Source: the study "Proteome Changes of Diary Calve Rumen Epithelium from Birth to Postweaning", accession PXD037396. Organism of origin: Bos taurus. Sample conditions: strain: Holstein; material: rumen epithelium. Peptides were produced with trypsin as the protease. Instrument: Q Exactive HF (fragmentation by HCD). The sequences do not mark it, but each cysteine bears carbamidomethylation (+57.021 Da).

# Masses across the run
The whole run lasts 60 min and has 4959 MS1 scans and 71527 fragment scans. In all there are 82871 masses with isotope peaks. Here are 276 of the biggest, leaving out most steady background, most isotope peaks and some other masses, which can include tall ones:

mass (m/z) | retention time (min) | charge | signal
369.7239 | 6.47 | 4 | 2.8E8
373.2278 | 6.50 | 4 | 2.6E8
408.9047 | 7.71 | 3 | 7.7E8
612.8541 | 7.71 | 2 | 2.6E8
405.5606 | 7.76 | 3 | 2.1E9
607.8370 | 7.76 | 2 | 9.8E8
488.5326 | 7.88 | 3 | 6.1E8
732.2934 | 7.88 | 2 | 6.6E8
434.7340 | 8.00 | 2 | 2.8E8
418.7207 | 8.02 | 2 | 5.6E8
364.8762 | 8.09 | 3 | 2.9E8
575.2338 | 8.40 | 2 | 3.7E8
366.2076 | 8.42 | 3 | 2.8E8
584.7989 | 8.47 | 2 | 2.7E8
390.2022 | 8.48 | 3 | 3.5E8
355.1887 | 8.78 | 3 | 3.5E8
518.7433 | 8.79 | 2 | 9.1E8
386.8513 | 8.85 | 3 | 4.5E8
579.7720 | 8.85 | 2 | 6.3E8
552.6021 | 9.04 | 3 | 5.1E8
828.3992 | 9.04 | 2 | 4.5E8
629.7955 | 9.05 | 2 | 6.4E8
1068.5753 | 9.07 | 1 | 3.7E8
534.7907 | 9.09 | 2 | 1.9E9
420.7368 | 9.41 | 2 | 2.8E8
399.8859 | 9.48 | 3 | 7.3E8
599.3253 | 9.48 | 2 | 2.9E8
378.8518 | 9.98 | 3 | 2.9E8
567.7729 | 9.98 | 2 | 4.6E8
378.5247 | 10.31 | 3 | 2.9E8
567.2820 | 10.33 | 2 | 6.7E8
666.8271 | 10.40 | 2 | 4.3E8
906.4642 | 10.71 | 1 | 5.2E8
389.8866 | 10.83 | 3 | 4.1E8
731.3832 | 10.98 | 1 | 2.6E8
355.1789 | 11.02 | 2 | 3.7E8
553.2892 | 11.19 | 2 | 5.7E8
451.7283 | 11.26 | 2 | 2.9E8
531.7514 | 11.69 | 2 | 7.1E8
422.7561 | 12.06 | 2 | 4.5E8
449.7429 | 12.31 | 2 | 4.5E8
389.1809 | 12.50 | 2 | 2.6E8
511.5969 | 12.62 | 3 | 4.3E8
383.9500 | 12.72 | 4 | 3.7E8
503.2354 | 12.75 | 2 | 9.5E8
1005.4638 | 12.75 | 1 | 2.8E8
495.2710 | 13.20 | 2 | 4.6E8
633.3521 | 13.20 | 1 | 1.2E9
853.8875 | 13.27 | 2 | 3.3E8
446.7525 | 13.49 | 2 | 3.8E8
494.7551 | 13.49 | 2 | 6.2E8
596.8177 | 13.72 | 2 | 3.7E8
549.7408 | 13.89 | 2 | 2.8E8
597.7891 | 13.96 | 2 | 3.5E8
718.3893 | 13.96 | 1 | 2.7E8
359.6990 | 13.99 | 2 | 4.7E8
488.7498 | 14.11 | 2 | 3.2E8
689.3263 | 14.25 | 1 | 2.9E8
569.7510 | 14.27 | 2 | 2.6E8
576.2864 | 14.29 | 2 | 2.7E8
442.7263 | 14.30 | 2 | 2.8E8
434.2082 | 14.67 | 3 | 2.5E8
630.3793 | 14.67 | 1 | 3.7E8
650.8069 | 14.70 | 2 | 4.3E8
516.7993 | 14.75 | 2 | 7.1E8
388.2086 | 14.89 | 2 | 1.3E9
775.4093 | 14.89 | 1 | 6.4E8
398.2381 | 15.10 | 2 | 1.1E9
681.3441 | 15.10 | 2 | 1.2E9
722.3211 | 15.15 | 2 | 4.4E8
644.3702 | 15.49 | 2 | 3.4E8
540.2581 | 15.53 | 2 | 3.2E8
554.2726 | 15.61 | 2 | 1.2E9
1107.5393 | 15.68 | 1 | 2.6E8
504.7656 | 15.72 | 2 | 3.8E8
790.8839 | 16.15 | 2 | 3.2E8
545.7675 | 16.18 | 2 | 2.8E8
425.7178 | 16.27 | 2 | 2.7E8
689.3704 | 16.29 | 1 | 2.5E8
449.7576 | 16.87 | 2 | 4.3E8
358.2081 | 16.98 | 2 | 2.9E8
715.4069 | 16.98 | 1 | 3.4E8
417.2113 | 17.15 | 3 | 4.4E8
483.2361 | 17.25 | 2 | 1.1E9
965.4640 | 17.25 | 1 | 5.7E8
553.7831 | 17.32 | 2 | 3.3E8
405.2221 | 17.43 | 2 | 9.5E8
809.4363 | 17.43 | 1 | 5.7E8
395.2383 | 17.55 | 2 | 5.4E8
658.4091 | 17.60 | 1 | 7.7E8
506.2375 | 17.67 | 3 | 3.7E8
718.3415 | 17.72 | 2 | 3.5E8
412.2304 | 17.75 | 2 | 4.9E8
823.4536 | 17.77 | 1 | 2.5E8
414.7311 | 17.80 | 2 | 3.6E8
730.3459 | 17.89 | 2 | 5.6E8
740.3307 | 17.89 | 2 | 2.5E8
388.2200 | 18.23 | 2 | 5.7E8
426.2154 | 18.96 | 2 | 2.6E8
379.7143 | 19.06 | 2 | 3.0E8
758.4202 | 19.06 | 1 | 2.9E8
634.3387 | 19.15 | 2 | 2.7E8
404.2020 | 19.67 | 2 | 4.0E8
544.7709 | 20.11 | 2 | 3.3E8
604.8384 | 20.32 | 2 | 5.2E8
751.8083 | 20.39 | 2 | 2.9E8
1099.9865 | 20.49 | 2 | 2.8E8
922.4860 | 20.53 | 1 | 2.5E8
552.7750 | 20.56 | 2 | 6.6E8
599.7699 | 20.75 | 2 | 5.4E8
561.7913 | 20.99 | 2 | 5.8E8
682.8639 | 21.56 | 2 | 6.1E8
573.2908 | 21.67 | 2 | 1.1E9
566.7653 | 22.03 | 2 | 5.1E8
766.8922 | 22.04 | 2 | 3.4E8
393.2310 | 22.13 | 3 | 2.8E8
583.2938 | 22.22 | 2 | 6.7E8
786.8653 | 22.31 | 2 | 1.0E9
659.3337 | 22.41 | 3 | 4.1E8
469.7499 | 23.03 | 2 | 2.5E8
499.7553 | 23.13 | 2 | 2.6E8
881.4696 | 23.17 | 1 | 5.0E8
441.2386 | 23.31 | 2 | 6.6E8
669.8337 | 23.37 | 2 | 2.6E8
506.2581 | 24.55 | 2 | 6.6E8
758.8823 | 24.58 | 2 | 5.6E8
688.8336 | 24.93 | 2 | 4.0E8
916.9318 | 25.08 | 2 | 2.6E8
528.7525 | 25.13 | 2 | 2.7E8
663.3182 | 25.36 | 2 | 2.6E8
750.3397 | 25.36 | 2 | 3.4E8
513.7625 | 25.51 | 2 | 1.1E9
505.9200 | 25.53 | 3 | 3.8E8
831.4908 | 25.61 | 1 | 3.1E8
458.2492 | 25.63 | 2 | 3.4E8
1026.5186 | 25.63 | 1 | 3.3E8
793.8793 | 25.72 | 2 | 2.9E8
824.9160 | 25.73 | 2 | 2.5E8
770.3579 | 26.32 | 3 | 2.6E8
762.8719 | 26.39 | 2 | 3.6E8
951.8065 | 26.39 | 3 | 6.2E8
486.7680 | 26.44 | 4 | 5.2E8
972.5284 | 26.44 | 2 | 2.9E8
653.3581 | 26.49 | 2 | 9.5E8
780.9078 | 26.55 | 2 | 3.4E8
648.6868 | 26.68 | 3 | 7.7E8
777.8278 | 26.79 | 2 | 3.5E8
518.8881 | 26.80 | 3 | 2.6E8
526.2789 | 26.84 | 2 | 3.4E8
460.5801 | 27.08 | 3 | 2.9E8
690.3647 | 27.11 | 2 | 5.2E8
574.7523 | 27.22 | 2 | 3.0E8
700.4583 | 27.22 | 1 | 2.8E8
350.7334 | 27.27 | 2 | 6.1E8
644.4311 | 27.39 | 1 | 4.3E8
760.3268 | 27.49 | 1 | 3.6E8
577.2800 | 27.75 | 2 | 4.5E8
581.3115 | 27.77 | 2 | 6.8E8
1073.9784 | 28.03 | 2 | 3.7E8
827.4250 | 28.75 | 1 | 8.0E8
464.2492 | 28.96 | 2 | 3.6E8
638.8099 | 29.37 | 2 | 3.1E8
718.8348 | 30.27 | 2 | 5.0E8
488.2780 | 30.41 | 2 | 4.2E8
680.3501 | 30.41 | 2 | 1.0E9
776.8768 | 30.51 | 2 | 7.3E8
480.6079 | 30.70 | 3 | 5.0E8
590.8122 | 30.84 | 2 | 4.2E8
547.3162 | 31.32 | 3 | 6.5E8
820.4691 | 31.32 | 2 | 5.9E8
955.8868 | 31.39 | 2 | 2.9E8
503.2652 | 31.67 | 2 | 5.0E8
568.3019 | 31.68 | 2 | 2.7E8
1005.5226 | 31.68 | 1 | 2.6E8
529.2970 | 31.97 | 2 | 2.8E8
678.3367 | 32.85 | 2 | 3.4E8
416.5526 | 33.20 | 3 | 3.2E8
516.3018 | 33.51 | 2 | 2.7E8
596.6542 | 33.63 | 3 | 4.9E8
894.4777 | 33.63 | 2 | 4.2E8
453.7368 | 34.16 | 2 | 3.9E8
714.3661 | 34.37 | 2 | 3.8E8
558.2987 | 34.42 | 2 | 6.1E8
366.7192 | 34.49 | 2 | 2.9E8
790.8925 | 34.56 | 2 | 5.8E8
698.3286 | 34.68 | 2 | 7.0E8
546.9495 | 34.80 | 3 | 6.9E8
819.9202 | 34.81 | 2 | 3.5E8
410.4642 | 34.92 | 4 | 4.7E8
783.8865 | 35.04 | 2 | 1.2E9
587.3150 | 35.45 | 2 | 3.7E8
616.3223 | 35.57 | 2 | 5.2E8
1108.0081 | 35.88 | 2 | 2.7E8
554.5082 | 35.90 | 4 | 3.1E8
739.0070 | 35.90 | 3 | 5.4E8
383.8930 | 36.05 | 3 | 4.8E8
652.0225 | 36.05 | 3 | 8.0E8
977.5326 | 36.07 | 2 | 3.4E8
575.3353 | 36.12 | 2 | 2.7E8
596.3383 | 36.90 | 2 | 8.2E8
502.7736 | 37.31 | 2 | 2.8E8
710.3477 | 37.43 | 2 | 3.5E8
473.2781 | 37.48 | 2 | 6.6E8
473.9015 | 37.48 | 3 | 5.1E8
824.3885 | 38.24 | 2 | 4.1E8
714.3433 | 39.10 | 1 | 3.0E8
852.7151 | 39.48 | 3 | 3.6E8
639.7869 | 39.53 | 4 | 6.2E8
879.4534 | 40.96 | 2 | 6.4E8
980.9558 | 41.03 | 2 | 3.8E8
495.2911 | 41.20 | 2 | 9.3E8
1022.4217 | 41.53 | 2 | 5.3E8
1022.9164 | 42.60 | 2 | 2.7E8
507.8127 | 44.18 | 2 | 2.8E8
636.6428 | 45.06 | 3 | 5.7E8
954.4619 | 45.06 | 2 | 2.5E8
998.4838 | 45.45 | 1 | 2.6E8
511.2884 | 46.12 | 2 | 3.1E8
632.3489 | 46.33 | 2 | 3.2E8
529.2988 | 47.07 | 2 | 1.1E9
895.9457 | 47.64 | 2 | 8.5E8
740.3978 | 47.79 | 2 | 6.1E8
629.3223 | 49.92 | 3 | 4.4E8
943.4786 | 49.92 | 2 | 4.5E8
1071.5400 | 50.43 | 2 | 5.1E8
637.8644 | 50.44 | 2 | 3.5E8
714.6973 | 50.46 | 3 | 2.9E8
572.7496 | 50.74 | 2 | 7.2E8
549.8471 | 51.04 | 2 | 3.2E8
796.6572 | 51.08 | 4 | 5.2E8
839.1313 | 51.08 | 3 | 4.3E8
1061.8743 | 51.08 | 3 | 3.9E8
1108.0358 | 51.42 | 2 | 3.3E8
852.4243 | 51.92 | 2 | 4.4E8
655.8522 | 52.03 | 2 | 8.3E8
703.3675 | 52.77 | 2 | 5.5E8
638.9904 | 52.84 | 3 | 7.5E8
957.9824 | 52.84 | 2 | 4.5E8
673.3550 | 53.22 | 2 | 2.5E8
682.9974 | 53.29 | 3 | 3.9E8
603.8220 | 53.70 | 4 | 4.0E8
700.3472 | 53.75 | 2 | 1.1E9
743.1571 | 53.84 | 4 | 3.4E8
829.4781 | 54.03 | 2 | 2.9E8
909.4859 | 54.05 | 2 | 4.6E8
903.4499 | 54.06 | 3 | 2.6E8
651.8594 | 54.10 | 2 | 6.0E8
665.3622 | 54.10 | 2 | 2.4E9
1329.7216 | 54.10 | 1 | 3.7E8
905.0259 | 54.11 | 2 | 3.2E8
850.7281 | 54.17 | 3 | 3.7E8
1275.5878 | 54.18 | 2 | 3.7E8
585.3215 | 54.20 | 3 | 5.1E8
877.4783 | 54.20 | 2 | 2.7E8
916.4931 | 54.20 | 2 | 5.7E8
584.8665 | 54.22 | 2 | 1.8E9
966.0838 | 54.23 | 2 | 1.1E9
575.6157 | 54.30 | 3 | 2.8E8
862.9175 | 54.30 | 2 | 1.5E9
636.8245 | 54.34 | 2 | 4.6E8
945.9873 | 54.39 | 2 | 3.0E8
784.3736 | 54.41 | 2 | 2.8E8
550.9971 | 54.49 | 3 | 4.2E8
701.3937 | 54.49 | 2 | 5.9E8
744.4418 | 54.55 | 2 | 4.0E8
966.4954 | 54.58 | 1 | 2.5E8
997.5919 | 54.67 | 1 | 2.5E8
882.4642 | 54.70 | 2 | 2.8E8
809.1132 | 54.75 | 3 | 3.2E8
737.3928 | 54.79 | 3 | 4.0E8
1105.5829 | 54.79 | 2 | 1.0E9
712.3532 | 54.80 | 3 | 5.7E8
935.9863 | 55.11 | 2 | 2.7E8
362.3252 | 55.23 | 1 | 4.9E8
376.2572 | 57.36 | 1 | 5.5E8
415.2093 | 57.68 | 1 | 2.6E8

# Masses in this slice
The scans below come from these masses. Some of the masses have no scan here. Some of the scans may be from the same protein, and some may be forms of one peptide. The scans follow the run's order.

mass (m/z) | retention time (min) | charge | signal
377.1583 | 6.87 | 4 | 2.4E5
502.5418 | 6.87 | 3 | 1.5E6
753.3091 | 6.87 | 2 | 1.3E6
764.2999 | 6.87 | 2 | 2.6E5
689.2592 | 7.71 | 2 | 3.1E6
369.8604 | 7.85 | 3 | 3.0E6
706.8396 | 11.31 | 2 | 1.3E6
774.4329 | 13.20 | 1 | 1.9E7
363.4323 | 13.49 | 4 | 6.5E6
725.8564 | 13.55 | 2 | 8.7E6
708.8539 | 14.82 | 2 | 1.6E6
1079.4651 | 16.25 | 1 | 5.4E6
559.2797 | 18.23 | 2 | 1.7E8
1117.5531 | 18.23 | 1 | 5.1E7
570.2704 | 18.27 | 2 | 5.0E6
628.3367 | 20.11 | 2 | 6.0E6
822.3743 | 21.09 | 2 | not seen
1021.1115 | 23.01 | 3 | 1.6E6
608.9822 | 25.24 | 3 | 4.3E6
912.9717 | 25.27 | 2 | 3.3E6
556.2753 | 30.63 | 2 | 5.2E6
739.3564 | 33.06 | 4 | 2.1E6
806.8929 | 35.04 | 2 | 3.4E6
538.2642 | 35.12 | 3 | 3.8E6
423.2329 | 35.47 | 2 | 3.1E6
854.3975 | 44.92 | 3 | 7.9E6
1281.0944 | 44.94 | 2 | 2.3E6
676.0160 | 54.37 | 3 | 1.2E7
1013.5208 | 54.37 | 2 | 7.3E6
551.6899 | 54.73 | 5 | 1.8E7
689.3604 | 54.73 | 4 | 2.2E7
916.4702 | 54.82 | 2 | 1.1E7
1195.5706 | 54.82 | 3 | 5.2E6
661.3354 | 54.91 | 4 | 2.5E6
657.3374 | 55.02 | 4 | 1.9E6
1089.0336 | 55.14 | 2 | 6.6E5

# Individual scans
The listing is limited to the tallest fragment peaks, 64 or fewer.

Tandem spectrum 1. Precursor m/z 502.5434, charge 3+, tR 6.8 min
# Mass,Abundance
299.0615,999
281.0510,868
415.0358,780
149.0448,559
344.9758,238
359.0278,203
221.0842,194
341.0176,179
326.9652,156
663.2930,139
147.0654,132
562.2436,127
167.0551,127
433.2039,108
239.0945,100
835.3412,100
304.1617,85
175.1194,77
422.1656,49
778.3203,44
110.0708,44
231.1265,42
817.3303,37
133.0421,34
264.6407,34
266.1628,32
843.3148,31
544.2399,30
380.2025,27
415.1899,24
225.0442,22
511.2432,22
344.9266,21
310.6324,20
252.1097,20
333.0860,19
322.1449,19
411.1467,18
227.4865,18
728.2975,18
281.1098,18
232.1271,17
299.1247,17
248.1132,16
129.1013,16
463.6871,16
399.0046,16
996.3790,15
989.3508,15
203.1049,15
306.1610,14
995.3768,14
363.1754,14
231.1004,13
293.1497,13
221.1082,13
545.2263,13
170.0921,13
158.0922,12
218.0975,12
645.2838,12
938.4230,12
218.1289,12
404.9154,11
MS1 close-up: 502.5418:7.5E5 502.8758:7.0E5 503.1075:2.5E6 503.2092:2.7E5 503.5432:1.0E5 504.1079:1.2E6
Call: KHNMCGDTEEER
Match confidence: 0.99
Fragment ions: 110.0708 immonium H | 133.0421 immonium C(cam) | 158.0922 y1-NH3+ | 175.1194 y1+ | 266.1628 b2+ | 304.1617 y2+ | 363.1754 b3-NH3+ | 380.2025 b3+ | 415.1899 y3-H2O+ | 422.1656 b7++ | 433.2039 y3+ | 463.6871 b8-H2O++ | 511.2432 b4+ | 544.2399 y4-H2O+ | 545.2263 y4-NH3+ | 562.2436 y4+ | 645.2838 y5-H2O+ | 663.2930 y5+ | 728.2975 b6+ | 778.3203 y6+ | 817.3303 y7-H2O+ | 835.3412 y7+ | 843.3148 b7+ | 995.3768 y8+ | 996.3790 y8+ isotope

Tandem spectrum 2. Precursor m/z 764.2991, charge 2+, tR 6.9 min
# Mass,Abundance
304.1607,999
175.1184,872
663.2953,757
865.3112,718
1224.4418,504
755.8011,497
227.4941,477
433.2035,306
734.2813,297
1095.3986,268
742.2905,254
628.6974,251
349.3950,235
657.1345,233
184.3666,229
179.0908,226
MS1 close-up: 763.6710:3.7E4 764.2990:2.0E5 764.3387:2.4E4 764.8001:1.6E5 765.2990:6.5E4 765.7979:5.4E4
Call: KHNMCGDTEEER with a sodium ion in place of a proton (+21.982 Da); the site is not settled
Match confidence: 0.40
Fragment ions: 175.1184 y1+ | 304.1607 y2+ | 433.2035 y3+ | 663.2953 y5+ | 755.8011 precursor-NH3++ | 865.3112 b7+ | 1095.3986 b9+ | 1224.4418 b10+

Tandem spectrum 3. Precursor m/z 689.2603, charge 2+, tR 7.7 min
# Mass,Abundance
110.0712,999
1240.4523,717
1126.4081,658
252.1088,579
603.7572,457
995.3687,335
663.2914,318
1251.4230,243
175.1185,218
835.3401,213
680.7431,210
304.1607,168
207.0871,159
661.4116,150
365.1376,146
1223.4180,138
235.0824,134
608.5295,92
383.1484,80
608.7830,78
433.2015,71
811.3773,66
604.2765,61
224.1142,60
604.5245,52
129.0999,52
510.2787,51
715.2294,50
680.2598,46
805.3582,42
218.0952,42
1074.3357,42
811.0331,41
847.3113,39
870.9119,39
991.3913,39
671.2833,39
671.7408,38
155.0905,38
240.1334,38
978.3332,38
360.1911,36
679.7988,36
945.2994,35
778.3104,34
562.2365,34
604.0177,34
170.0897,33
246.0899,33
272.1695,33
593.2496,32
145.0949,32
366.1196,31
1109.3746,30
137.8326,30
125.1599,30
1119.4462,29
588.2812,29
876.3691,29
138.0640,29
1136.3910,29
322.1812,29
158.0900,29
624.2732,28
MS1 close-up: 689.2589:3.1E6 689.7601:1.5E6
Against scan 1, this peptide measures about 128.10 Da lighter. Recurring here: scan 1's y1+, y2+, y3+, y5+, y7+ and y8+. Shifted by that mass: scan 1's b4+ to 383.1484 (b3+ here), b7+ to 715.2294 (b6+ here).
Call: HNMCGDTEEER
Match confidence: 0.99
Fragment ions: 110.0712 immonium H | 158.0900 y1-NH3+ | 175.1185 y1+ | 218.0952 internal NM-CO | 224.1142 a2+ | 235.0824 b2-NH3+ | 246.0899 internal NM | 252.1088 b2+ | 304.1607 y2+ | 365.1376 b3-H2O+ | 366.1196 b3-NH3+ | 383.1484 b3+ | 433.2015 y3+ | 663.2914 y5+ | 680.2598 precursor-H2O++ | 680.7431 precursor-NH3++ | 715.2294 b6+ | 835.3401 y7+ | 995.3687 y8+ | 1109.3746 y9-NH3+ | 1126.4081 y9+ | 1223.4180 y10-NH3+ | 1240.4523 y10+

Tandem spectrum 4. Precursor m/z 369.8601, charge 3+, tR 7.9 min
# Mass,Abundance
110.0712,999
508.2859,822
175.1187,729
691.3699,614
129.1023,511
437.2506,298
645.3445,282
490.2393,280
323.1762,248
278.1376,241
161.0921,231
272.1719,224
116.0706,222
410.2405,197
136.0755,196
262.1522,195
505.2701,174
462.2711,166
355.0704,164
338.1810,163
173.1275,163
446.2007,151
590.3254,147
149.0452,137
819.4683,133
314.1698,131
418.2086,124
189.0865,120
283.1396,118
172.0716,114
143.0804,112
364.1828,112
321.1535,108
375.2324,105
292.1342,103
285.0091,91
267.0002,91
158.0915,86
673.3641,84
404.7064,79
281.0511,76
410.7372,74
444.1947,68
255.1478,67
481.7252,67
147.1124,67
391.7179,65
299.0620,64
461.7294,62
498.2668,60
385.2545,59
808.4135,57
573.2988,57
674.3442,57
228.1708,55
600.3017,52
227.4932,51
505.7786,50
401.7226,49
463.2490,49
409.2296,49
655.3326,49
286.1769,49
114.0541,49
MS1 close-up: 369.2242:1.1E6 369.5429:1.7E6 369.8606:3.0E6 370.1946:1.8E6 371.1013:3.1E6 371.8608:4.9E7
Call: KGNYHAVYR
Match confidence: 0.99
Fragment ions: 110.0712 immonium H | 136.0755 immonium Y | 158.0915 y1-NH3+ | 172.0716 internal GN | 175.1187 y1+ | 272.1719 a3+ | 283.1396 b3-NH3+ | 292.1342 b5-NH3++ | 321.1535 y2-NH3+ | 323.1762 y5++ | 338.1810 y2+ | 364.1828 precursor-NH3+++ | 404.7064 y6++ | 437.2506 y3+ | 446.2007 b4-NH3+ | 461.7294 y7++ | 481.7252 y8-NH3++ | 490.2393 y8++ | 508.2859 y4+ | 645.3445 y5+ | 808.4135 y6+

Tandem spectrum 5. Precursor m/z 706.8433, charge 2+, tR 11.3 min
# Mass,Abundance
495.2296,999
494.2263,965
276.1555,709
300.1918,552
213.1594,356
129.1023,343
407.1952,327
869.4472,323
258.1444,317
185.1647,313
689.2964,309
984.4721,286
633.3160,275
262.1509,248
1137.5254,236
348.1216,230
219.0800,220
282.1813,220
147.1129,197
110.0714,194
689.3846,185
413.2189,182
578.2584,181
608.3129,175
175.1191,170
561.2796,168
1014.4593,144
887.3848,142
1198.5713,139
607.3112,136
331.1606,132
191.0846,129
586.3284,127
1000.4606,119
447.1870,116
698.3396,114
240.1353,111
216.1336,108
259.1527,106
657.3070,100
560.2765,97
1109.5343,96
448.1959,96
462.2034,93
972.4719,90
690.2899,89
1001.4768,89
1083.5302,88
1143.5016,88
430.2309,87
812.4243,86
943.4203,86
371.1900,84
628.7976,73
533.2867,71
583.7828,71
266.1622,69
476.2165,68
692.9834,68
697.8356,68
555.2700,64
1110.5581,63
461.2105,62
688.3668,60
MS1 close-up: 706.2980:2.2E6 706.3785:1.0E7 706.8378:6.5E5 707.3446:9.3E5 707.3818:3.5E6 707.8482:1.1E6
Call: VGLEAHEEIHKE, carrying a sodium ion in place of a proton (+21.982 Da) at an undetermined site
Match confidence: 0.90
Fragment ions: 110.0714 immonium H | 129.1023 a2+ | 258.1444 y2-H2O+ | 276.1555 y2+ | 371.1900 internal GLEA | 413.2189 y3+ | 607.3112 b6+ | 628.7976 y10++ | 633.3160 b11++ | 657.3070 y11++ | 697.8356 precursor-H2O++ | 698.3396 precursor-H2O++ isotope | 887.3848 b8+ | 943.4203 y7+ | 972.4719 a9+ | 1000.4606 b9+ | 1014.4593 y8+ | 1109.5343 a10+ | 1137.5254 b10+ | 1143.5016 y9+

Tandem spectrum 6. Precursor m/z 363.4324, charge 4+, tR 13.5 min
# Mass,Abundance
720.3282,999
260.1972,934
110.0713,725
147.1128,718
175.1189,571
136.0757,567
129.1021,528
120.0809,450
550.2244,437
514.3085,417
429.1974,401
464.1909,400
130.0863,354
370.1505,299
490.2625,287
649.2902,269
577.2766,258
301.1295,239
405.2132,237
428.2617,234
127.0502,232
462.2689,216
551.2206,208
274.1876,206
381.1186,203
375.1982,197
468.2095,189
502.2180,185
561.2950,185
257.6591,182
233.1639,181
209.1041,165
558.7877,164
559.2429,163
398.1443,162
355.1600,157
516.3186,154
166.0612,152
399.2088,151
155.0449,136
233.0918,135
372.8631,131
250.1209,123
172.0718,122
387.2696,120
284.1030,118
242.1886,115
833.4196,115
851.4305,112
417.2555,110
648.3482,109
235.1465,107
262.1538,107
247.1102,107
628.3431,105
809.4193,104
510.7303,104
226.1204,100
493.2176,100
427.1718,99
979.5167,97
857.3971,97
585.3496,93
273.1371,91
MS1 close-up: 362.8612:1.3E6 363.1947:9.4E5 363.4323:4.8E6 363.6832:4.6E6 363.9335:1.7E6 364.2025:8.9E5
Call: GNYHAVYRDDLK
Match confidence: 0.99
Fragment ions: 110.0713 immonium H | 129.1021 y1-H2O+ | 130.0863 y1-NH3+ | 136.0757 immonium Y | 147.1128 y1+ | 155.0449 b2-NH3+ | 172.0718 b2+ | 242.1886 y2-H2O+ | 260.1972 y2+ | 372.8631 y9+++ | 405.2132 y6++ | 490.2625 y8++ | 550.2244 internal YRDD | 558.7877 y9++ | 628.3431 y5-H2O+ | 809.4193 y6+ | 979.5167 y8+

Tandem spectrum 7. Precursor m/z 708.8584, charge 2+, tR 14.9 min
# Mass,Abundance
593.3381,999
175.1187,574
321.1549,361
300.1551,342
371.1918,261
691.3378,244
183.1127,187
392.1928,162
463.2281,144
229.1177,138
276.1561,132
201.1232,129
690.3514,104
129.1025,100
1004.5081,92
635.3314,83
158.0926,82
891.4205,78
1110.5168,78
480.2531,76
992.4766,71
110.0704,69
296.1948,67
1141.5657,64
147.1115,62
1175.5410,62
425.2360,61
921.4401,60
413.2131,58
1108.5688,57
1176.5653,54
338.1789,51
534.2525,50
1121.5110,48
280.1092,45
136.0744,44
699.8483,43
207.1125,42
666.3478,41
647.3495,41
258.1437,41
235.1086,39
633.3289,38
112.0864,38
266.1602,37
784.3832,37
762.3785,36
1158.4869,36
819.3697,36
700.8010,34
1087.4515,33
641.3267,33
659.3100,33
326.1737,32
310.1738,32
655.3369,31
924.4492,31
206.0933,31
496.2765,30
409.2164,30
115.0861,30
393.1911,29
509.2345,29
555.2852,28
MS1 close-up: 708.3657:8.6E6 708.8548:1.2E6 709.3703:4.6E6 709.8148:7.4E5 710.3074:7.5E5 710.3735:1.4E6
Against scan 5, the neutral mass is about 4.03 Da heavier. The peaks in common include that scan's y2+ and y3+. Moved by the same mass, divided by the ion's charge: scan 5's b8+ to 891.4205, b9+ to 1004.5081, b10+ to 1141.5657, b11++ to 635.3314.
Call: (+26)-VGLEAHEEIHKE
Match confidence: 0.80
Fragment ions: 110.0704 immonium H | 183.1127 b2+ | 258.1437 y2-H2O+ | 276.1561 y2+ | 296.1948 b3+ | 300.1551 internal GLE | 371.1918 internal GLEA | 413.2131 y3+ | 425.2360 b4+ | 496.2765 b5+ | 509.2345 internal HEEI | 633.3289 b6+ | 635.3314 b11++ | 655.3369 y5+ | 699.8483 precursor-H2O++ | 762.3785 b7+ | 784.3832 y6+ | 891.4205 b8+ | 921.4401 y7+ | 992.4766 y8+ | 1004.5081 b9+ | 1121.5110 y9+ | 1141.5657 b10+

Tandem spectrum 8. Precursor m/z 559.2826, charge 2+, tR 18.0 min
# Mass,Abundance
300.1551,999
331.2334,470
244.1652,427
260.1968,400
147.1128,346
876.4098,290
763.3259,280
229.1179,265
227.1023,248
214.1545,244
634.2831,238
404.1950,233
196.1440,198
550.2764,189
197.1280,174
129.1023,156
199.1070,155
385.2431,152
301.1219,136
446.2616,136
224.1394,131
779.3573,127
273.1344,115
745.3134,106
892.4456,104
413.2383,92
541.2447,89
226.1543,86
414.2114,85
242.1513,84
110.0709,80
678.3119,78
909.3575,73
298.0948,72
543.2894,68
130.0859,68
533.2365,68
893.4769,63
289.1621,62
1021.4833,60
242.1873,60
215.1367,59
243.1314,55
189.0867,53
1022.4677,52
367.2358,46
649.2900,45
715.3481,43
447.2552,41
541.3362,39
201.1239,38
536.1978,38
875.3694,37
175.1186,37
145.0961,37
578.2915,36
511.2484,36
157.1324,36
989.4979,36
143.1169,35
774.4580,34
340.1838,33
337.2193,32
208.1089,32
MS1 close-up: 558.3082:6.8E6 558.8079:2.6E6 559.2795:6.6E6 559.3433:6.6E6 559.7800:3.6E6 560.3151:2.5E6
Call: QLLETECPK
Match confidence: 0.99
Fragment ions: 129.1023 y1-H2O+ | 130.0859 y1-NH3+ | 147.1128 y1+ | 214.1545 a2+ | 224.1394 b2-H2O+ | 226.1543 y2-H2O+ | 242.1513 b2+ | 244.1652 y2+ | 337.2193 b3-H2O+ | 404.1950 y3+ | 533.2365 y4+ | 550.2764 precursor-H2O++ | 634.2831 y5+ | 745.3134 y6-H2O+ | 763.3259 y6+ | 876.4098 y7+ | 989.4979 y8+

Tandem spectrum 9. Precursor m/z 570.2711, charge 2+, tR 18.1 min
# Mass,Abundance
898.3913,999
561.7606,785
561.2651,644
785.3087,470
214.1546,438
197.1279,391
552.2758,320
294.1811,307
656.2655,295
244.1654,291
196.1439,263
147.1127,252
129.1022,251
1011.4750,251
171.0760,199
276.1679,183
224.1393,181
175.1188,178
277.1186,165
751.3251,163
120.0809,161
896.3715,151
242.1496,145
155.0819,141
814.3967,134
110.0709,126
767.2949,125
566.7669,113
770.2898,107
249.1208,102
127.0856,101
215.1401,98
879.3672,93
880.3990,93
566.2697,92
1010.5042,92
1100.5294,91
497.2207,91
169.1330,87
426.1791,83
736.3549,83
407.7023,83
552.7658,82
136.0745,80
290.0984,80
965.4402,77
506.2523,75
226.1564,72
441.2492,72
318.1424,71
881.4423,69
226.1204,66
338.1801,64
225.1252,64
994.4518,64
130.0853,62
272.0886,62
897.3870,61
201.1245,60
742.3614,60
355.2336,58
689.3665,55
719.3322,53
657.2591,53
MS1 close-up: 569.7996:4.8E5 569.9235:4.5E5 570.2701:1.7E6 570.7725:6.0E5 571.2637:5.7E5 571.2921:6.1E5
Against scan 8, this peptide measures about 21.98 Da heavier. The peaks in common include that scan's b2+, y1+ and y2+. Shifted by that mass: that scan's y5+ to 656.2655, y6+ to 785.3087, y7+ to 898.3913, y8+ to 1011.4750.
Call: QLLETECPK + a sodium ion in place of a proton (+21.982 Da) (site open)
Match confidence: 0.90
Fragment ions: 129.1022 y1-H2O+ | 130.0853 y1-NH3+ | 147.1127 y1+ | 214.1546 a2+ | 224.1393 b2-H2O+ | 225.1252 b2-NH3+ | 226.1564 y2-H2O+ | 242.1496 b2+ | 244.1654 y2+ | 355.2336 b3+ | 561.2651 precursor-H2O++ | 561.7606 precursor-NH3++ | 656.2655 y5+ | 719.3322 b6-NH3+ | 736.3549 b6+ | 767.2949 y6-H2O+ | 785.3087 y6+ | 879.3672 b7-NH3+ | 896.3715 b7+ | 898.3913 y7+ | 994.4518 y8-NH3+ | 1011.4750 y8+

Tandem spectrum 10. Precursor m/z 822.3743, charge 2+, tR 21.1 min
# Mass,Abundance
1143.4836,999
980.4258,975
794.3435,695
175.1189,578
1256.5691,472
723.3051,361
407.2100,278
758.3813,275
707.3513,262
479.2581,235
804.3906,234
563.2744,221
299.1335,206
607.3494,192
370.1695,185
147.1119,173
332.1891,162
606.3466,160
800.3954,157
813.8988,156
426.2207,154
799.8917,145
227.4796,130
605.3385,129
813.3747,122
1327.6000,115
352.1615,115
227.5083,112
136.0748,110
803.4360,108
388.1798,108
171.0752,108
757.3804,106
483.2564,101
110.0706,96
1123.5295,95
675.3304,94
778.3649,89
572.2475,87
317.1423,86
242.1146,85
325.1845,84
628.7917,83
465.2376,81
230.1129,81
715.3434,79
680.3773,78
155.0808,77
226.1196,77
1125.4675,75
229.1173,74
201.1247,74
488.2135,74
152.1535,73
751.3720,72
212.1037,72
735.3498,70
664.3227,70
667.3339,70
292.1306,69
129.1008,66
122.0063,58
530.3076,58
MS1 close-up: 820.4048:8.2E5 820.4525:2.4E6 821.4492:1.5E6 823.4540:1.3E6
Call: AGSTALYWACHGGHR
Match confidence: 0.99
Fragment ions: 110.0706 immonium H | 136.0748 immonium Y | 175.1189 y1+ | 299.1335 b4-H2O+ | 317.1423 b4+ | 370.1695 b5-H2O+ | 388.1798 b5+ | 426.2207 y4+ | 483.2564 b6-H2O+ | 563.2744 y5+ | 572.2475 y9++ | 628.7917 y10++ | 664.3227 b7+ | 723.3051 y6+ | 794.3435 y7+ | 813.3747 precursor-H2O++ | 980.4258 y8+ | 1143.4836 y9+ | 1256.5691 y10+ | 1327.6000 y11+

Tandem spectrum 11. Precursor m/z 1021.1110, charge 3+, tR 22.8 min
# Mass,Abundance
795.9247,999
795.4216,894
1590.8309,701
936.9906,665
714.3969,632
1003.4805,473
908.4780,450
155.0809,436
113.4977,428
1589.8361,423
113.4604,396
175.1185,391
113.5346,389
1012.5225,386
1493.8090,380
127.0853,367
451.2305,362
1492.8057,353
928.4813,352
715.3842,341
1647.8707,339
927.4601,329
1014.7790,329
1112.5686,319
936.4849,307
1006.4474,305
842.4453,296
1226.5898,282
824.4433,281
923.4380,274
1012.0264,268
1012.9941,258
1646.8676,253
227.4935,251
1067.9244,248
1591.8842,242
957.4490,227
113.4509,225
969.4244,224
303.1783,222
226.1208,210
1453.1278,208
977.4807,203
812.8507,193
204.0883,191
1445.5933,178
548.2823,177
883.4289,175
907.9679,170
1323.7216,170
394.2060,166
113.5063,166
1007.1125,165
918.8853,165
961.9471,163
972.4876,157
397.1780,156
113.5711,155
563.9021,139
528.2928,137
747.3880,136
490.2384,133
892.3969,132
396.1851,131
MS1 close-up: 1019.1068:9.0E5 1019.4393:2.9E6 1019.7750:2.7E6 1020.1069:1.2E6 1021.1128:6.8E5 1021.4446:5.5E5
Call: no reliable match

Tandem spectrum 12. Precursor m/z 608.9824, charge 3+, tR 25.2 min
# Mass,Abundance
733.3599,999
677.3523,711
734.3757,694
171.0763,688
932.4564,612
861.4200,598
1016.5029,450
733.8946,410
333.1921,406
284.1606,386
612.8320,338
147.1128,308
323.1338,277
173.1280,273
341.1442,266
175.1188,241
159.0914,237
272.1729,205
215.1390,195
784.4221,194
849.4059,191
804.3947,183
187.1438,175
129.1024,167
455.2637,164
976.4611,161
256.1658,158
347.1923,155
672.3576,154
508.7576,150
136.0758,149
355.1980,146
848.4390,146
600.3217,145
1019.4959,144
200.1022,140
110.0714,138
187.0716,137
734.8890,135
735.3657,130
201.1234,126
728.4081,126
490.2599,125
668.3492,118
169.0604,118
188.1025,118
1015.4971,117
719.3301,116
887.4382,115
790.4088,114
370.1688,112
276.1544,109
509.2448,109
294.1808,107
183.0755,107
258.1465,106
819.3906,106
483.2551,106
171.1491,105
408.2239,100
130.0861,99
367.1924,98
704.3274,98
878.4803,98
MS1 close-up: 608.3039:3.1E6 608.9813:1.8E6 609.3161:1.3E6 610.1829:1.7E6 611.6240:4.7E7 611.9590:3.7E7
Call: EGATLEGERPLPVEAEK
Match confidence: 0.99
Fragment ions: 129.1024 y1-H2O+ | 130.0861 y1-NH3+ | 147.1128 y1+ | 169.0604 b2-H2O+ | 187.0716 b2+ | 258.1465 y2-H2O+ | 276.1544 y2+ | 341.1442 b4-H2O+ | 347.1923 y3+ | 612.8320 y11++ | 668.3492 y12-H2O++ | 672.3576 y6+ | 677.3523 y12++ | 733.8946 y13++ | 784.4221 y14++ | 848.4390 y16++

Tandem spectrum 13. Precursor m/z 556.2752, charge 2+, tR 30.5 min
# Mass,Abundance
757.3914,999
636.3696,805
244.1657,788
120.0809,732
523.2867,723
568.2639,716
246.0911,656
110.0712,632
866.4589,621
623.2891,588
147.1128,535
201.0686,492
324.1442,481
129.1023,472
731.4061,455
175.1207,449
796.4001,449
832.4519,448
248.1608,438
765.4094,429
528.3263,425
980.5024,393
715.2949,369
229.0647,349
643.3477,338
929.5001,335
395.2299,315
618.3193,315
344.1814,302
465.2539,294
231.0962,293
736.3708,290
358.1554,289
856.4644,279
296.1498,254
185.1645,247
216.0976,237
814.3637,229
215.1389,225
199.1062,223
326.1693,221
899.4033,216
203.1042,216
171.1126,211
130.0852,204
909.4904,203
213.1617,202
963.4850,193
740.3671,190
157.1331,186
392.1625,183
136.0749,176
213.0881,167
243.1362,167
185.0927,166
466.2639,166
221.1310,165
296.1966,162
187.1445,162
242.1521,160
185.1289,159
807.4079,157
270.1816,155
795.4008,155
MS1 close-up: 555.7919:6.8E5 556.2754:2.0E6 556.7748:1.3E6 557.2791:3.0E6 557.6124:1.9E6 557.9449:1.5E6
Call: MNTELGAFTK
Match confidence: 0.99
Fragment ions: 120.0809 immonium F | 129.1023 y1-H2O+ | 130.0852 y1-NH3+ | 147.1128 y1+ | 229.0647 b2-NH3+ | 246.0911 b2+ | 248.1608 y2+ | 326.1693 internal TEL-H2O | 344.1814 internal TEL | 395.2299 y3+ | 466.2639 y4+ | 523.2867 y5+ | 636.3696 y6+ | 765.4094 y7+ | 866.4589 y8+ | 963.4850 y9-NH3+ | 980.5024 y9+

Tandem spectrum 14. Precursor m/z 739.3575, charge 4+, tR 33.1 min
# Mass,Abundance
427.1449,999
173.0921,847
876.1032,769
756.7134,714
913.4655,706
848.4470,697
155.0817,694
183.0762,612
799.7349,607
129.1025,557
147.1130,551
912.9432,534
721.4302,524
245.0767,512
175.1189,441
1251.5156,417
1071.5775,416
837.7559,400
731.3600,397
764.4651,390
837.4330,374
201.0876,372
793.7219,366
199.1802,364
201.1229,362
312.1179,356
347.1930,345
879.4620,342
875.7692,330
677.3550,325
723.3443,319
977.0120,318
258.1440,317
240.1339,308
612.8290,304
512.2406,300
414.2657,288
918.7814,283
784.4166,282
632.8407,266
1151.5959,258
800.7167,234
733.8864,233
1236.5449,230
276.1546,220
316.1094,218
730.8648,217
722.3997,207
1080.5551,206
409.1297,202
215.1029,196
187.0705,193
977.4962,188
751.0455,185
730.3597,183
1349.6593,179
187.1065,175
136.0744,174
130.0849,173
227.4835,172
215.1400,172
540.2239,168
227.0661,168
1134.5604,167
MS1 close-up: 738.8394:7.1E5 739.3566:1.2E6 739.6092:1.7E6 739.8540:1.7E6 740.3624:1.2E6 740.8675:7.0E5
Compared with scan 12, this peptide measures about 1129.48 Da heavier. The peaks in common include scan 12's y1+, y2+, y3+, y11++, y12++, y13++, y14++ and y16++.
Call: EAEDLEGEEKEGATLEGERPLPVEAEK
Match confidence: 0.99
Fragment ions: 129.1025 y1-H2O+ | 130.0849 y1-NH3+ | 147.1130 y1+ | 173.0921 a2+ | 183.0762 b2-H2O+ | 187.0705 internal EG | 201.0876 b2+ | 215.1400 internal TL | 227.0661 internal ED-H2O | 245.0767 internal ED | 258.1440 y2-H2O+ | 276.1546 y2+ | 312.1179 b3-H2O+ | 347.1930 y3+ | 427.1449 b4-H2O+ | 540.2239 b5-H2O+ | 612.8290 y11++ | 677.3550 y12++ | 733.8864 y13++ | 756.7134 y21+++ | 784.4166 y14++ | 799.7349 y22+++ | 837.4330 y23+++ | 848.4470 y16++ | 875.7692 y24+++ | 876.1032 y24+++ isotope | 918.7814 y25+++ | 977.0120 y18++ | 1134.5604 y21++

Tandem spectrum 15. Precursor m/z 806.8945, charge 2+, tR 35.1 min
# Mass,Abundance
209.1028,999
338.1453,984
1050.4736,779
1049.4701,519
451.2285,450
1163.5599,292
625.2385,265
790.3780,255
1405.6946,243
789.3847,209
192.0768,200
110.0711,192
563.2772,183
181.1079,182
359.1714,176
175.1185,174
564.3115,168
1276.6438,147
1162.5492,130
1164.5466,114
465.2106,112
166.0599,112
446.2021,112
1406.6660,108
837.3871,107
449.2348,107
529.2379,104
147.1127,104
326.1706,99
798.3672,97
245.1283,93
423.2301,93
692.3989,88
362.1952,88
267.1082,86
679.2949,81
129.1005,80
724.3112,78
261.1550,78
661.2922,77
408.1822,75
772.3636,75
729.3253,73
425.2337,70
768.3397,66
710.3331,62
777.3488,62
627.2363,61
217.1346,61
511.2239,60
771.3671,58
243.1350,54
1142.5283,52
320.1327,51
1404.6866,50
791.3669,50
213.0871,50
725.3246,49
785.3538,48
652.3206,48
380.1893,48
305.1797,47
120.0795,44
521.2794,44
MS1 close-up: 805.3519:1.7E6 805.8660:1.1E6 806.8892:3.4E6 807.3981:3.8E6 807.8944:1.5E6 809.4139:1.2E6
Call: AHEILPDLVCCSAK
Match confidence: 0.99
Fragment ions: 110.0711 immonium H | 129.1005 y1-H2O+ | 147.1127 y1+ | 181.1079 a2+ | 209.1028 b2+ | 213.0871 internal PD | 243.1350 internal EI | 267.1082 internal HE | 305.1797 y3+ | 320.1327 b3-H2O+ | 326.1706 internal LPD | 338.1453 b3+ | 380.1893 internal HEI | 423.2301 a4+ | 451.2285 b4+ | 465.2106 y4+ | 564.3115 b5+ | 625.2385 y5+ | 724.3112 y6+ | 771.3671 y13++ | 798.3672 precursor-NH3++ | 837.3871 y7+ | 1049.4701 y9+ | 1162.5492 y10+ | 1404.6866 y12+

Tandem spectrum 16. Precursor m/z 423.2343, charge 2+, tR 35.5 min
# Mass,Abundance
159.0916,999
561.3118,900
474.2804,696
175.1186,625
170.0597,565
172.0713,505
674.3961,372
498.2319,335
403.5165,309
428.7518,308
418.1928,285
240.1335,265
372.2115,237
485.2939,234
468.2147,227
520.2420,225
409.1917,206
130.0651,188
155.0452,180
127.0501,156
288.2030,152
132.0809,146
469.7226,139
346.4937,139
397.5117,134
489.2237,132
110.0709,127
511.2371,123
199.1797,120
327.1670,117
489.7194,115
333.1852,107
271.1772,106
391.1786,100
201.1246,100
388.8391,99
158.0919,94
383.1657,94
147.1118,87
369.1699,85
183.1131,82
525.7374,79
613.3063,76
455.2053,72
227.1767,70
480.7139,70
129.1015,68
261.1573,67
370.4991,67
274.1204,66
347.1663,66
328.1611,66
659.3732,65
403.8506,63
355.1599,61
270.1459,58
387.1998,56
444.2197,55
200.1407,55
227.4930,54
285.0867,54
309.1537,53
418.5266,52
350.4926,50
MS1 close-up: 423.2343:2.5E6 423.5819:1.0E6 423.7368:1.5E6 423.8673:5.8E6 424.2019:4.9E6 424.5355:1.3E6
Call: GNLSWLR
Match confidence: 0.99
Fragment ions: 155.0452 b2-NH3+ | 158.0919 y1-NH3+ | 159.0916 immonium W | 172.0713 b2+ | 175.1186 y1+ | 183.1131 internal LS-H2O | 201.1246 internal LS | 271.1772 y2-NH3+ | 274.1204 internal SW | 288.2030 y2+ | 355.1599 b4-NH3+ | 387.1998 internal LSW | 474.2804 y3+ | 561.3118 y4+ | 674.3961 y5+

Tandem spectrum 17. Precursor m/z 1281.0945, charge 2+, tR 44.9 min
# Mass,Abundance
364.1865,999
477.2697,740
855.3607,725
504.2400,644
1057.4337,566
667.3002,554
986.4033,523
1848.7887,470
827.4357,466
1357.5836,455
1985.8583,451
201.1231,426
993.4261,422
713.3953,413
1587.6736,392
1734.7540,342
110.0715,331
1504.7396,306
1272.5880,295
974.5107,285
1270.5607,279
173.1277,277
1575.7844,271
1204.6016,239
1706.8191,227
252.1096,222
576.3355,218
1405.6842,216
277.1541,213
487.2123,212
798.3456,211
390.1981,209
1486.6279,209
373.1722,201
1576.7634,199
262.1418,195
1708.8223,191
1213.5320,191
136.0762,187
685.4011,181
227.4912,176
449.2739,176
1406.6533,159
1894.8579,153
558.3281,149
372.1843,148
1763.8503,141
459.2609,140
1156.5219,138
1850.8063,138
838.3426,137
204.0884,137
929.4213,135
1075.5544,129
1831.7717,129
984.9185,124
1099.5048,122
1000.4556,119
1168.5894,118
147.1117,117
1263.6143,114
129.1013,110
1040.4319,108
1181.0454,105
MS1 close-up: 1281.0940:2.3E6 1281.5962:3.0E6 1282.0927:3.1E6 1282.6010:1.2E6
Call: TVYLVHNFTESGGVAMGMYNQDK
Match confidence: 0.99
Fragment ions: 110.0715 immonium H | 129.1013 y1-H2O+ | 136.0762 immonium Y | 147.1117 y1+ | 173.1277 a2+ | 201.1231 b2+ | 252.1096 internal HN | 262.1418 y2+ | 277.1541 internal YL | 364.1865 b3+ | 372.1843 y3-H2O+ | 373.1722 y3-NH3+ | 390.1981 y3+ | 449.2739 a4+ | 459.2609 b4-H2O+ | 477.2697 b4+ | 487.2123 y4-NH3+ | 504.2400 y4+ | 558.3281 b5-H2O+ | 576.3355 b5+ | 667.3002 y5+ | 685.4011 a6+ | 713.3953 b6+ | 798.3456 y6+ | 827.4357 b7+ | 838.3426 y7-NH3+ | 855.3607 y7+ | 974.5107 b8+ | 984.9185 y18-NH3++ | 986.4033 y8+ | 993.4261 y18++ | 1040.4319 y9-NH3+ | 1057.4337 y9+ | 1075.5544 b9+ | 1099.5048 y20++ | 1156.5219 y10+ | 1181.0454 y21++ | 1204.6016 b10+ | 1213.5320 y11+ | 1270.5607 y12+ | 1272.5880 precursor-NH3++ | 1357.5836 y13+ | 1405.6842 b13+ | 1486.6279 y14+ | 1504.7396 b14+ | 1575.7844 b15+ | 1587.6736 y15+ | 1706.8191 b16+ | 1734.7540 y16+ | 1763.8503 b17+ | 1831.7717 y17-NH3+ | 1848.7887 y17+ | 1894.8579 b18+ | 1985.8583 y18+

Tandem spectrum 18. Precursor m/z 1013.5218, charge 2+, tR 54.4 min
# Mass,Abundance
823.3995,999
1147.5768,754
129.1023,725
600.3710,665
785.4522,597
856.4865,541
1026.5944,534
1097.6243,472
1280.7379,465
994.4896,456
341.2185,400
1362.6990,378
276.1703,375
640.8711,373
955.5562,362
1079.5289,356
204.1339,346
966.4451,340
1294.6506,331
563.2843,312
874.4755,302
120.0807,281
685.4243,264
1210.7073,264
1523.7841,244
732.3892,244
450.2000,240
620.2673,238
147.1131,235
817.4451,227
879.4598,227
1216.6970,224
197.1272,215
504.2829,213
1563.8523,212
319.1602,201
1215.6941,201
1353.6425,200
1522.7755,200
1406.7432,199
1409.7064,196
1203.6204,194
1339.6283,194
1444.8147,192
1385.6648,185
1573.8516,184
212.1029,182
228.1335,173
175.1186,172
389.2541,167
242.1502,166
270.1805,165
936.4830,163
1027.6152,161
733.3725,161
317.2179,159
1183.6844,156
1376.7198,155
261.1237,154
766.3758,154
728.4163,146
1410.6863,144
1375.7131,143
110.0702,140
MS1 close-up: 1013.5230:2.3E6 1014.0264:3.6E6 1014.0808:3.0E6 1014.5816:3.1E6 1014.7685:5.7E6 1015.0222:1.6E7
Call: FKLDLDFPNLPYLMDGK
Match confidence: 0.99
Fragment ions: 120.0807 immonium F | 129.1023 y1-H2O+ | 147.1131 y1+ | 204.1339 y2+ | 276.1703 b2+ | 319.1602 y3+ | 389.2541 b3+ | 450.2000 y4+ | 504.2829 b4+ | 563.2843 y5+ | 732.3892 b6+ | 823.3995 y7+ | 879.4598 b7+ | 936.4830 y8+ | 1147.5768 y10+ | 1294.6506 y11+
Likely co-fragmented peptide: HLEGLSEEAIMELNLPTGIPMVYELDK/3 at m/z 1014.51, with 766.3758 b7+ | 966.4451 b9+ | 994.4896 y8+ | 1079.5289 b10+ | 1362.6990 y12+

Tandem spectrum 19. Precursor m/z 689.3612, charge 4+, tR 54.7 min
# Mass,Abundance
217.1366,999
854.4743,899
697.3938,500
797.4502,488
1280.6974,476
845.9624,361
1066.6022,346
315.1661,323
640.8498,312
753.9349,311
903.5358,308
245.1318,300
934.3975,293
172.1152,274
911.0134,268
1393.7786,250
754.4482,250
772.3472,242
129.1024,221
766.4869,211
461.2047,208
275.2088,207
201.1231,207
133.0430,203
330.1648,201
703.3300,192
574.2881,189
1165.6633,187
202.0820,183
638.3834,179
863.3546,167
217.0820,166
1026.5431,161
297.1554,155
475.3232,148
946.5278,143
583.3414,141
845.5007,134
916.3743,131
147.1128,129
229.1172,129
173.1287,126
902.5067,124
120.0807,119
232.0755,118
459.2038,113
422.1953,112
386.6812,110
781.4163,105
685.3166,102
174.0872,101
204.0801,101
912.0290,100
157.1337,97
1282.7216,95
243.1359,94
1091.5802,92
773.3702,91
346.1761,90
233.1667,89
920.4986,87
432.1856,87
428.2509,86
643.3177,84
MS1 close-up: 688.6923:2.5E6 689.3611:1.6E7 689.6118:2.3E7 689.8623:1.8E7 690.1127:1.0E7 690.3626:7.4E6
Call: MLTDLECAINSLIDVYHKYSLKK
Match confidence: 0.99
Fragment ions: 129.1024 y1-H2O+ | 133.0430 immonium C(cam) | 147.1128 y1+ | 173.1287 internal SL-CO | 174.0872 internal NS-CO | 201.1231 internal SL | 202.0820 internal NS | 204.0801 internal CA-CO | 217.0820 internal TD | 217.1366 a2+ | 229.1172 internal DL | 232.0755 internal CA | 245.1318 b2+ | 275.2088 y2+ | 297.1554 internal INS-H2O | 315.1661 internal INS | 330.1648 internal LTD | 346.1761 b3+ | 428.2509 internal INSL | 459.2038 internal TDLE | 461.2047 b4+ | 475.3232 y4+ | 574.2881 b5+ | 583.3414 y9++ | 638.3834 y5+ | 640.8498 y10++ | 685.3166 b6-H2O+ | 697.3938 y11++ | 703.3300 b6+ | 753.9349 y12++ | 766.4869 y6+ | 797.4502 y13++ | 845.9624 y14-NH3++ | 854.4743 y14++ | 863.3546 b7+ | 902.5067 y15-NH3++ | 903.5358 y7+ | 911.0134 y15++ | 916.3743 b8-H2O+ | 934.3975 b8+ | 946.5278 y16++ | 1026.5431 y17++ | 1066.6022 y8+ | 1165.6633 y9+ | 1280.6974 y10+ | 1393.7786 y11+

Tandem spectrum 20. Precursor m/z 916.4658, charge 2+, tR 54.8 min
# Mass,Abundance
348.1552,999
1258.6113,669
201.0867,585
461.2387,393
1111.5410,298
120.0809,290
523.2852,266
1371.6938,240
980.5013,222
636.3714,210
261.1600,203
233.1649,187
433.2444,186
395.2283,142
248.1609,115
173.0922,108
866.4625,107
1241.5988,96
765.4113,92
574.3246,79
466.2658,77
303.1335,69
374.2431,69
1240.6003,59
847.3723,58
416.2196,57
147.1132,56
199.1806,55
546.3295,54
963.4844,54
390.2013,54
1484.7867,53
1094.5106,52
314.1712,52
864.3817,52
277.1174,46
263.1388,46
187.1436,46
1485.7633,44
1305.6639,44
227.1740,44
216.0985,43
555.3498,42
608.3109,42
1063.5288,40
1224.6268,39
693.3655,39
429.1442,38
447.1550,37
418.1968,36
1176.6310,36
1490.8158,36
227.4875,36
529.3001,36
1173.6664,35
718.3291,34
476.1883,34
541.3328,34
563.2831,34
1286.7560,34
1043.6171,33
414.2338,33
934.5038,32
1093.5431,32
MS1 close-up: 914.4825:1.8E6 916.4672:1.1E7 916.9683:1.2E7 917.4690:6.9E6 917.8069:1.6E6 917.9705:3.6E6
Compared with scan 13, this peptide measures about 720.38 Da heavier. Shared peaks include that scan's y2+, y3+, y4+, y5+, y6+, y7+, y8+ and y9+.
Call: AEFLIFMNTELGAFTK
Match confidence: 0.99
Fragment ions: 120.0809 immonium F | 147.1132 y1+ | 173.0922 a2+ | 199.1806 internal LI-CO | 201.0867 b2+ | 216.0985 internal NT | 227.1740 internal LI | 233.1649 internal FL-CO | 248.1609 y2+ | 261.1600 internal FL | 277.1174 internal EF | 348.1552 b3+ | 374.2431 internal FLI | 390.2013 internal EFL | 395.2283 y3+ | 433.2444 a4+ | 461.2387 b4+ | 466.2658 y4+ | 523.2852 y5+ | 546.3295 a5+ | 574.3246 b5+ | 636.3714 y6+ | 765.4113 y7+ | 866.4625 y8+ | 963.4844 y9-NH3+ | 980.5013 y9+ | 1093.5431 y10-H2O+ | 1094.5106 y10-NH3+ | 1111.5410 y10+ | 1240.6003 y11-H2O+ | 1241.5988 y11-NH3+ | 1258.6113 y11+ | 1371.6938 y12+ | 1484.7867 y13+

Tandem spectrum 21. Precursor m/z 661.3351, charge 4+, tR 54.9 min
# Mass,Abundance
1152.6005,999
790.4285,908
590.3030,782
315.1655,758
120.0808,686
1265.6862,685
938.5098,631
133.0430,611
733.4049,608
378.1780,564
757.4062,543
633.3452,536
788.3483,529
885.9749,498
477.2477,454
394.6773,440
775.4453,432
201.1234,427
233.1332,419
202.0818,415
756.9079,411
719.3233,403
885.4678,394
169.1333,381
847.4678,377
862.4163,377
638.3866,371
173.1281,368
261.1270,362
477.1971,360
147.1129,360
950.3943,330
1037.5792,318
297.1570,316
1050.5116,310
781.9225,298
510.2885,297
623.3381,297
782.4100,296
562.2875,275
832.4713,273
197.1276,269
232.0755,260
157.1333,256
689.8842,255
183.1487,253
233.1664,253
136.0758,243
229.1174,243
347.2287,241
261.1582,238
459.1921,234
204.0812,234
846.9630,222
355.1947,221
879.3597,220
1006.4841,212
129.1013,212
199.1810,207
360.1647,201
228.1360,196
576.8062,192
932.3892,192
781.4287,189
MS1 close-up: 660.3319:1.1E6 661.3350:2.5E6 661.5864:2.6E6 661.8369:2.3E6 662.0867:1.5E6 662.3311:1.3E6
Call: M(ox)LTDLECAINSLIDVYHKYSLK
Match confidence: 0.99
Fragment ions: 129.1013 y1-H2O+ | 133.0430 immonium C(cam) | 136.0758 immonium Y | 147.1129 y1+ | 173.1281 internal SL-CO | 197.1276 b2-CH4SO+ | 201.1234 internal SL | 202.0818 internal NS | 204.0812 internal CA-CO | 228.1360 internal IN | 229.1174 internal DL | 232.0755 internal CA | 233.1332 a2+ | 261.1270 b2+ | 297.1570 internal INS-H2O | 315.1655 internal INS | 347.2287 y3+ | 459.1921 b4-H2O+ | 477.1971 b4+ | 510.2885 y4+ | 576.8062 y9++ | 633.3452 y10++ | 638.3866 y5+ | 689.8842 y11++ | 719.3233 b6+ | 733.4049 y12++ | 775.4453 y6+ | 781.4287 y13-H2O++ | 781.9225 y13-NH3++ | 790.4285 y13++ | 846.9630 y14++ | 847.4678 y14++ isotope | 879.3597 b7+ | 932.3892 b8-H2O+ | 938.5098 y7+ | 950.3943 b8+ | 1037.5792 y8+ | 1152.6005 y9+ | 1265.6862 y10+

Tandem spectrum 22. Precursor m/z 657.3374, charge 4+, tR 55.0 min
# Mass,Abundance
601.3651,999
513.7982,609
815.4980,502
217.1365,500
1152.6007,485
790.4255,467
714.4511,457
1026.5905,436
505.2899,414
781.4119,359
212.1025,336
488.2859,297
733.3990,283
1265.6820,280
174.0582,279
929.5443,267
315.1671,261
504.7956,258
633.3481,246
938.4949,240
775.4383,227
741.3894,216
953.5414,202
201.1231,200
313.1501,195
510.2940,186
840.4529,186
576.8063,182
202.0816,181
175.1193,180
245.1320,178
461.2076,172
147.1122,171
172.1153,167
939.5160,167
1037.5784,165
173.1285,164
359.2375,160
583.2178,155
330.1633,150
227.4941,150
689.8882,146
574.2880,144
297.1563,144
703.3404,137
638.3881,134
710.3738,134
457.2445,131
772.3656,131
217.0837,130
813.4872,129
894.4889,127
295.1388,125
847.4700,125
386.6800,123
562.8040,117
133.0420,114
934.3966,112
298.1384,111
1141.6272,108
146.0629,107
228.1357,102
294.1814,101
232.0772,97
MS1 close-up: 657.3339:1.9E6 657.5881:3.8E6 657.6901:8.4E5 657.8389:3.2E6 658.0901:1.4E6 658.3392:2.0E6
Against scan 21, this peptide measures about 15.99 Da lighter. Shared peaks include that scan's y8+, y9+, y9++, y10+, y10++, y11++, y12++ and y13++. Shifted by that mass: that scan's b2+ to 245.1320, b4+ to 461.2076, b6+ to 703.3404, b8+ to 934.3966.
Call: MLTDLECAINSLIDVYHKYSLK
Match confidence: 0.99
Fragment ions: 133.0420 immonium C(cam) | 147.1122 y1+ | 217.1365 a2+ | 245.1320 b2+ | 297.1563 internal INS-H2O | 315.1671 internal INS | 330.1633 internal LTD | 461.2076 b4+ | 510.2940 y4+ | 574.2880 b5+ | 576.8063 y9++ | 633.3481 y10++ | 638.3881 y5+ | 689.8882 y11++ | 703.3404 b6+ | 733.3990 y12++ | 775.4383 y6+ | 781.4119 y13-H2O++ | 790.4255 y13++ | 934.3966 b8+ | 938.4949 y7+ | 1037.5784 y8+ | 1152.6007 y9+ | 1265.6820 y10+

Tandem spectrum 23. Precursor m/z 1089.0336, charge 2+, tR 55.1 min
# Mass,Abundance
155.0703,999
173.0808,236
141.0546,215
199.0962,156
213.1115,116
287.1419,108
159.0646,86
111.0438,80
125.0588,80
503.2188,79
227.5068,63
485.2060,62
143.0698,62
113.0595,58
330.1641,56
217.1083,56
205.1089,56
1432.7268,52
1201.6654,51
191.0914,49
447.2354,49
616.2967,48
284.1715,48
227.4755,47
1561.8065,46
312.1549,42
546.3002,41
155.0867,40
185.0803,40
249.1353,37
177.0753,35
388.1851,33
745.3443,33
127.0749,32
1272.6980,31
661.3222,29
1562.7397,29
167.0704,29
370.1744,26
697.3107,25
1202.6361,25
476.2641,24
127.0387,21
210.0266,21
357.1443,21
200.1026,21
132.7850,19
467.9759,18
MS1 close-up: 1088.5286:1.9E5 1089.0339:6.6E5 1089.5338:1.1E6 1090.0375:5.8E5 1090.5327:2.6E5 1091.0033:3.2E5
Call: (ac)-MLTDLECAINSLIDVYHK
Match confidence: 0.99
Fragment ions: 284.1715 y2+ | 287.1419 b2+ | 370.1744 b3-H2O+ | 388.1851 b3+ | 447.2354 y3+ | 485.2060 b4-H2O+ | 503.2188 b4+ | 546.3002 y4+ | 616.2967 b5+ | 661.3222 y5+ | 745.3443 b6+ | 1201.6654 y10+ | 1272.6980 y11+ | 1432.7268 y12+

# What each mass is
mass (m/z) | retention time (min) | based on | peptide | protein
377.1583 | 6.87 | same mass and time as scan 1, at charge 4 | KHNMCGDTEEER | GSTM3
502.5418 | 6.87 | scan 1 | KHNMCGDTEEER | GSTM3
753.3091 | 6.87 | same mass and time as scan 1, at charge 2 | KHNMCGDTEEER | GSTM3
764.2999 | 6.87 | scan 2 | KHNMCGDTEEER, carrying a sodium ion in place of a proton (+21.982 Da) at an undetermined site (only a guess) | GSTM3, if the peptide is right
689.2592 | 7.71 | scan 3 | HNMCGDTEEER | GSTM3
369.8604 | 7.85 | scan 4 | KGNYHAVYR | S100A8
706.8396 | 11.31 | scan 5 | VGLEAHEEIHKE with a sodium ion in place of a proton (+21.982 Da) (unlocalised) | S100A8
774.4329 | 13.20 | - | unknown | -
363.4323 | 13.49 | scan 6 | GNYHAVYRDDLK | S100A8
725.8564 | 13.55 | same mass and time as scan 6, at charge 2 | GNYHAVYRDDLK | S100A8
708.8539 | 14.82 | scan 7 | (+26)-VGLEAHEEIHKE (uncertain) | S100A8, if the peptide is right
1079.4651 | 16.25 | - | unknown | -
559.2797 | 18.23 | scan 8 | QLLETECPK | S100A8
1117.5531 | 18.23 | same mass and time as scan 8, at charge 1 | QLLETECPK | S100A8
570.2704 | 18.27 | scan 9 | QLLETECPK plus a sodium ion in place of a proton (+21.982 Da), site not determined | S100A8
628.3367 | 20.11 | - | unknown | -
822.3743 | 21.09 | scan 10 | AGSTALYWACHGGHR | OSTF1
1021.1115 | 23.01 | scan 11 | unknown | -
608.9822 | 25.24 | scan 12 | EGATLEGERPLPVEAEK | HDGF
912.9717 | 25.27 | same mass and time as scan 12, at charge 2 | EGATLEGERPLPVEAEK | HDGF
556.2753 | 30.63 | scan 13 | MNTELGAFTK | S100A11
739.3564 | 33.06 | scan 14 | EAEDLEGEEKEGATLEGERPLPVEAEK | HDGF
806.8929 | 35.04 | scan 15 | AHEILPDLVCCSAK | CCT8
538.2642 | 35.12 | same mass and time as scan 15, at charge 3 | AHEILPDLVCCSAK | CCT8
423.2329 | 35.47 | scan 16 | GNLSWLR | OSTF1
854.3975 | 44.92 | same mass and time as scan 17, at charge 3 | TVYLVHNFTESGGVAMGMYNQDK | IDH1
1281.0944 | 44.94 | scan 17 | TVYLVHNFTESGGVAMGMYNQDK | IDH1
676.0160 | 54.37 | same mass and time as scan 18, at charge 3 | FKLDLDFPNLPYLMDGK | GSTM3
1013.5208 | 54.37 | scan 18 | FKLDLDFPNLPYLMDGK | GSTM3
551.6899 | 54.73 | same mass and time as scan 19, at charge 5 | MLTDLECAINSLIDVYHKYSLKK | S100A8
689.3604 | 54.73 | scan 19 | MLTDLECAINSLIDVYHKYSLKK | S100A8
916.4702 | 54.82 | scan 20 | AEFLIFMNTELGAFTK | S100A11
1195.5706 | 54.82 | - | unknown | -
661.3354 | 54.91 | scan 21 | M(ox)LTDLECAINSLIDVYHKYSLK | S100A8
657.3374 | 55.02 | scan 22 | MLTDLECAINSLIDVYHKYSLK | S100A8
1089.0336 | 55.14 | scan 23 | (ac)-MLTDLECAINSLIDVYHK | S100A8

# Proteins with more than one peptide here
- Scans 1, 3 and 18: 3 peptides of Glutathione S-transferase (GSTM3, Q2KIV8). These scans cover residues 55-71 and 87-98 of its 225 residues. Scan 2 may belong here too.
- Scans 4, 5, 6, 8, 9, 19, 21, 22 and 23: 7 peptides of Protein S100-A8 (S100A8, P28782). These scans cover residues 1-44 and 78-89 of its 89 residues. Scan 7 may belong here too.
- Scans 10 and 16: 2 peptides of Osteoclast-stimulating factor 1 (OSTF1, Q8MJ50). These scans cover residues 84-90 and 105-119 of its 214 residues.
- Scans 12 and 14: 2 peptides of Hepatoma-derived growth factor (HDGF, Q9XSK7). These scans cover residues 171-197 of its 239 residues.
- Scans 13 and 20: 2 peptides of Protein S100 (S100A11, A0ABI0NLF3). These scans cover residues 76-91 of its 142 residues.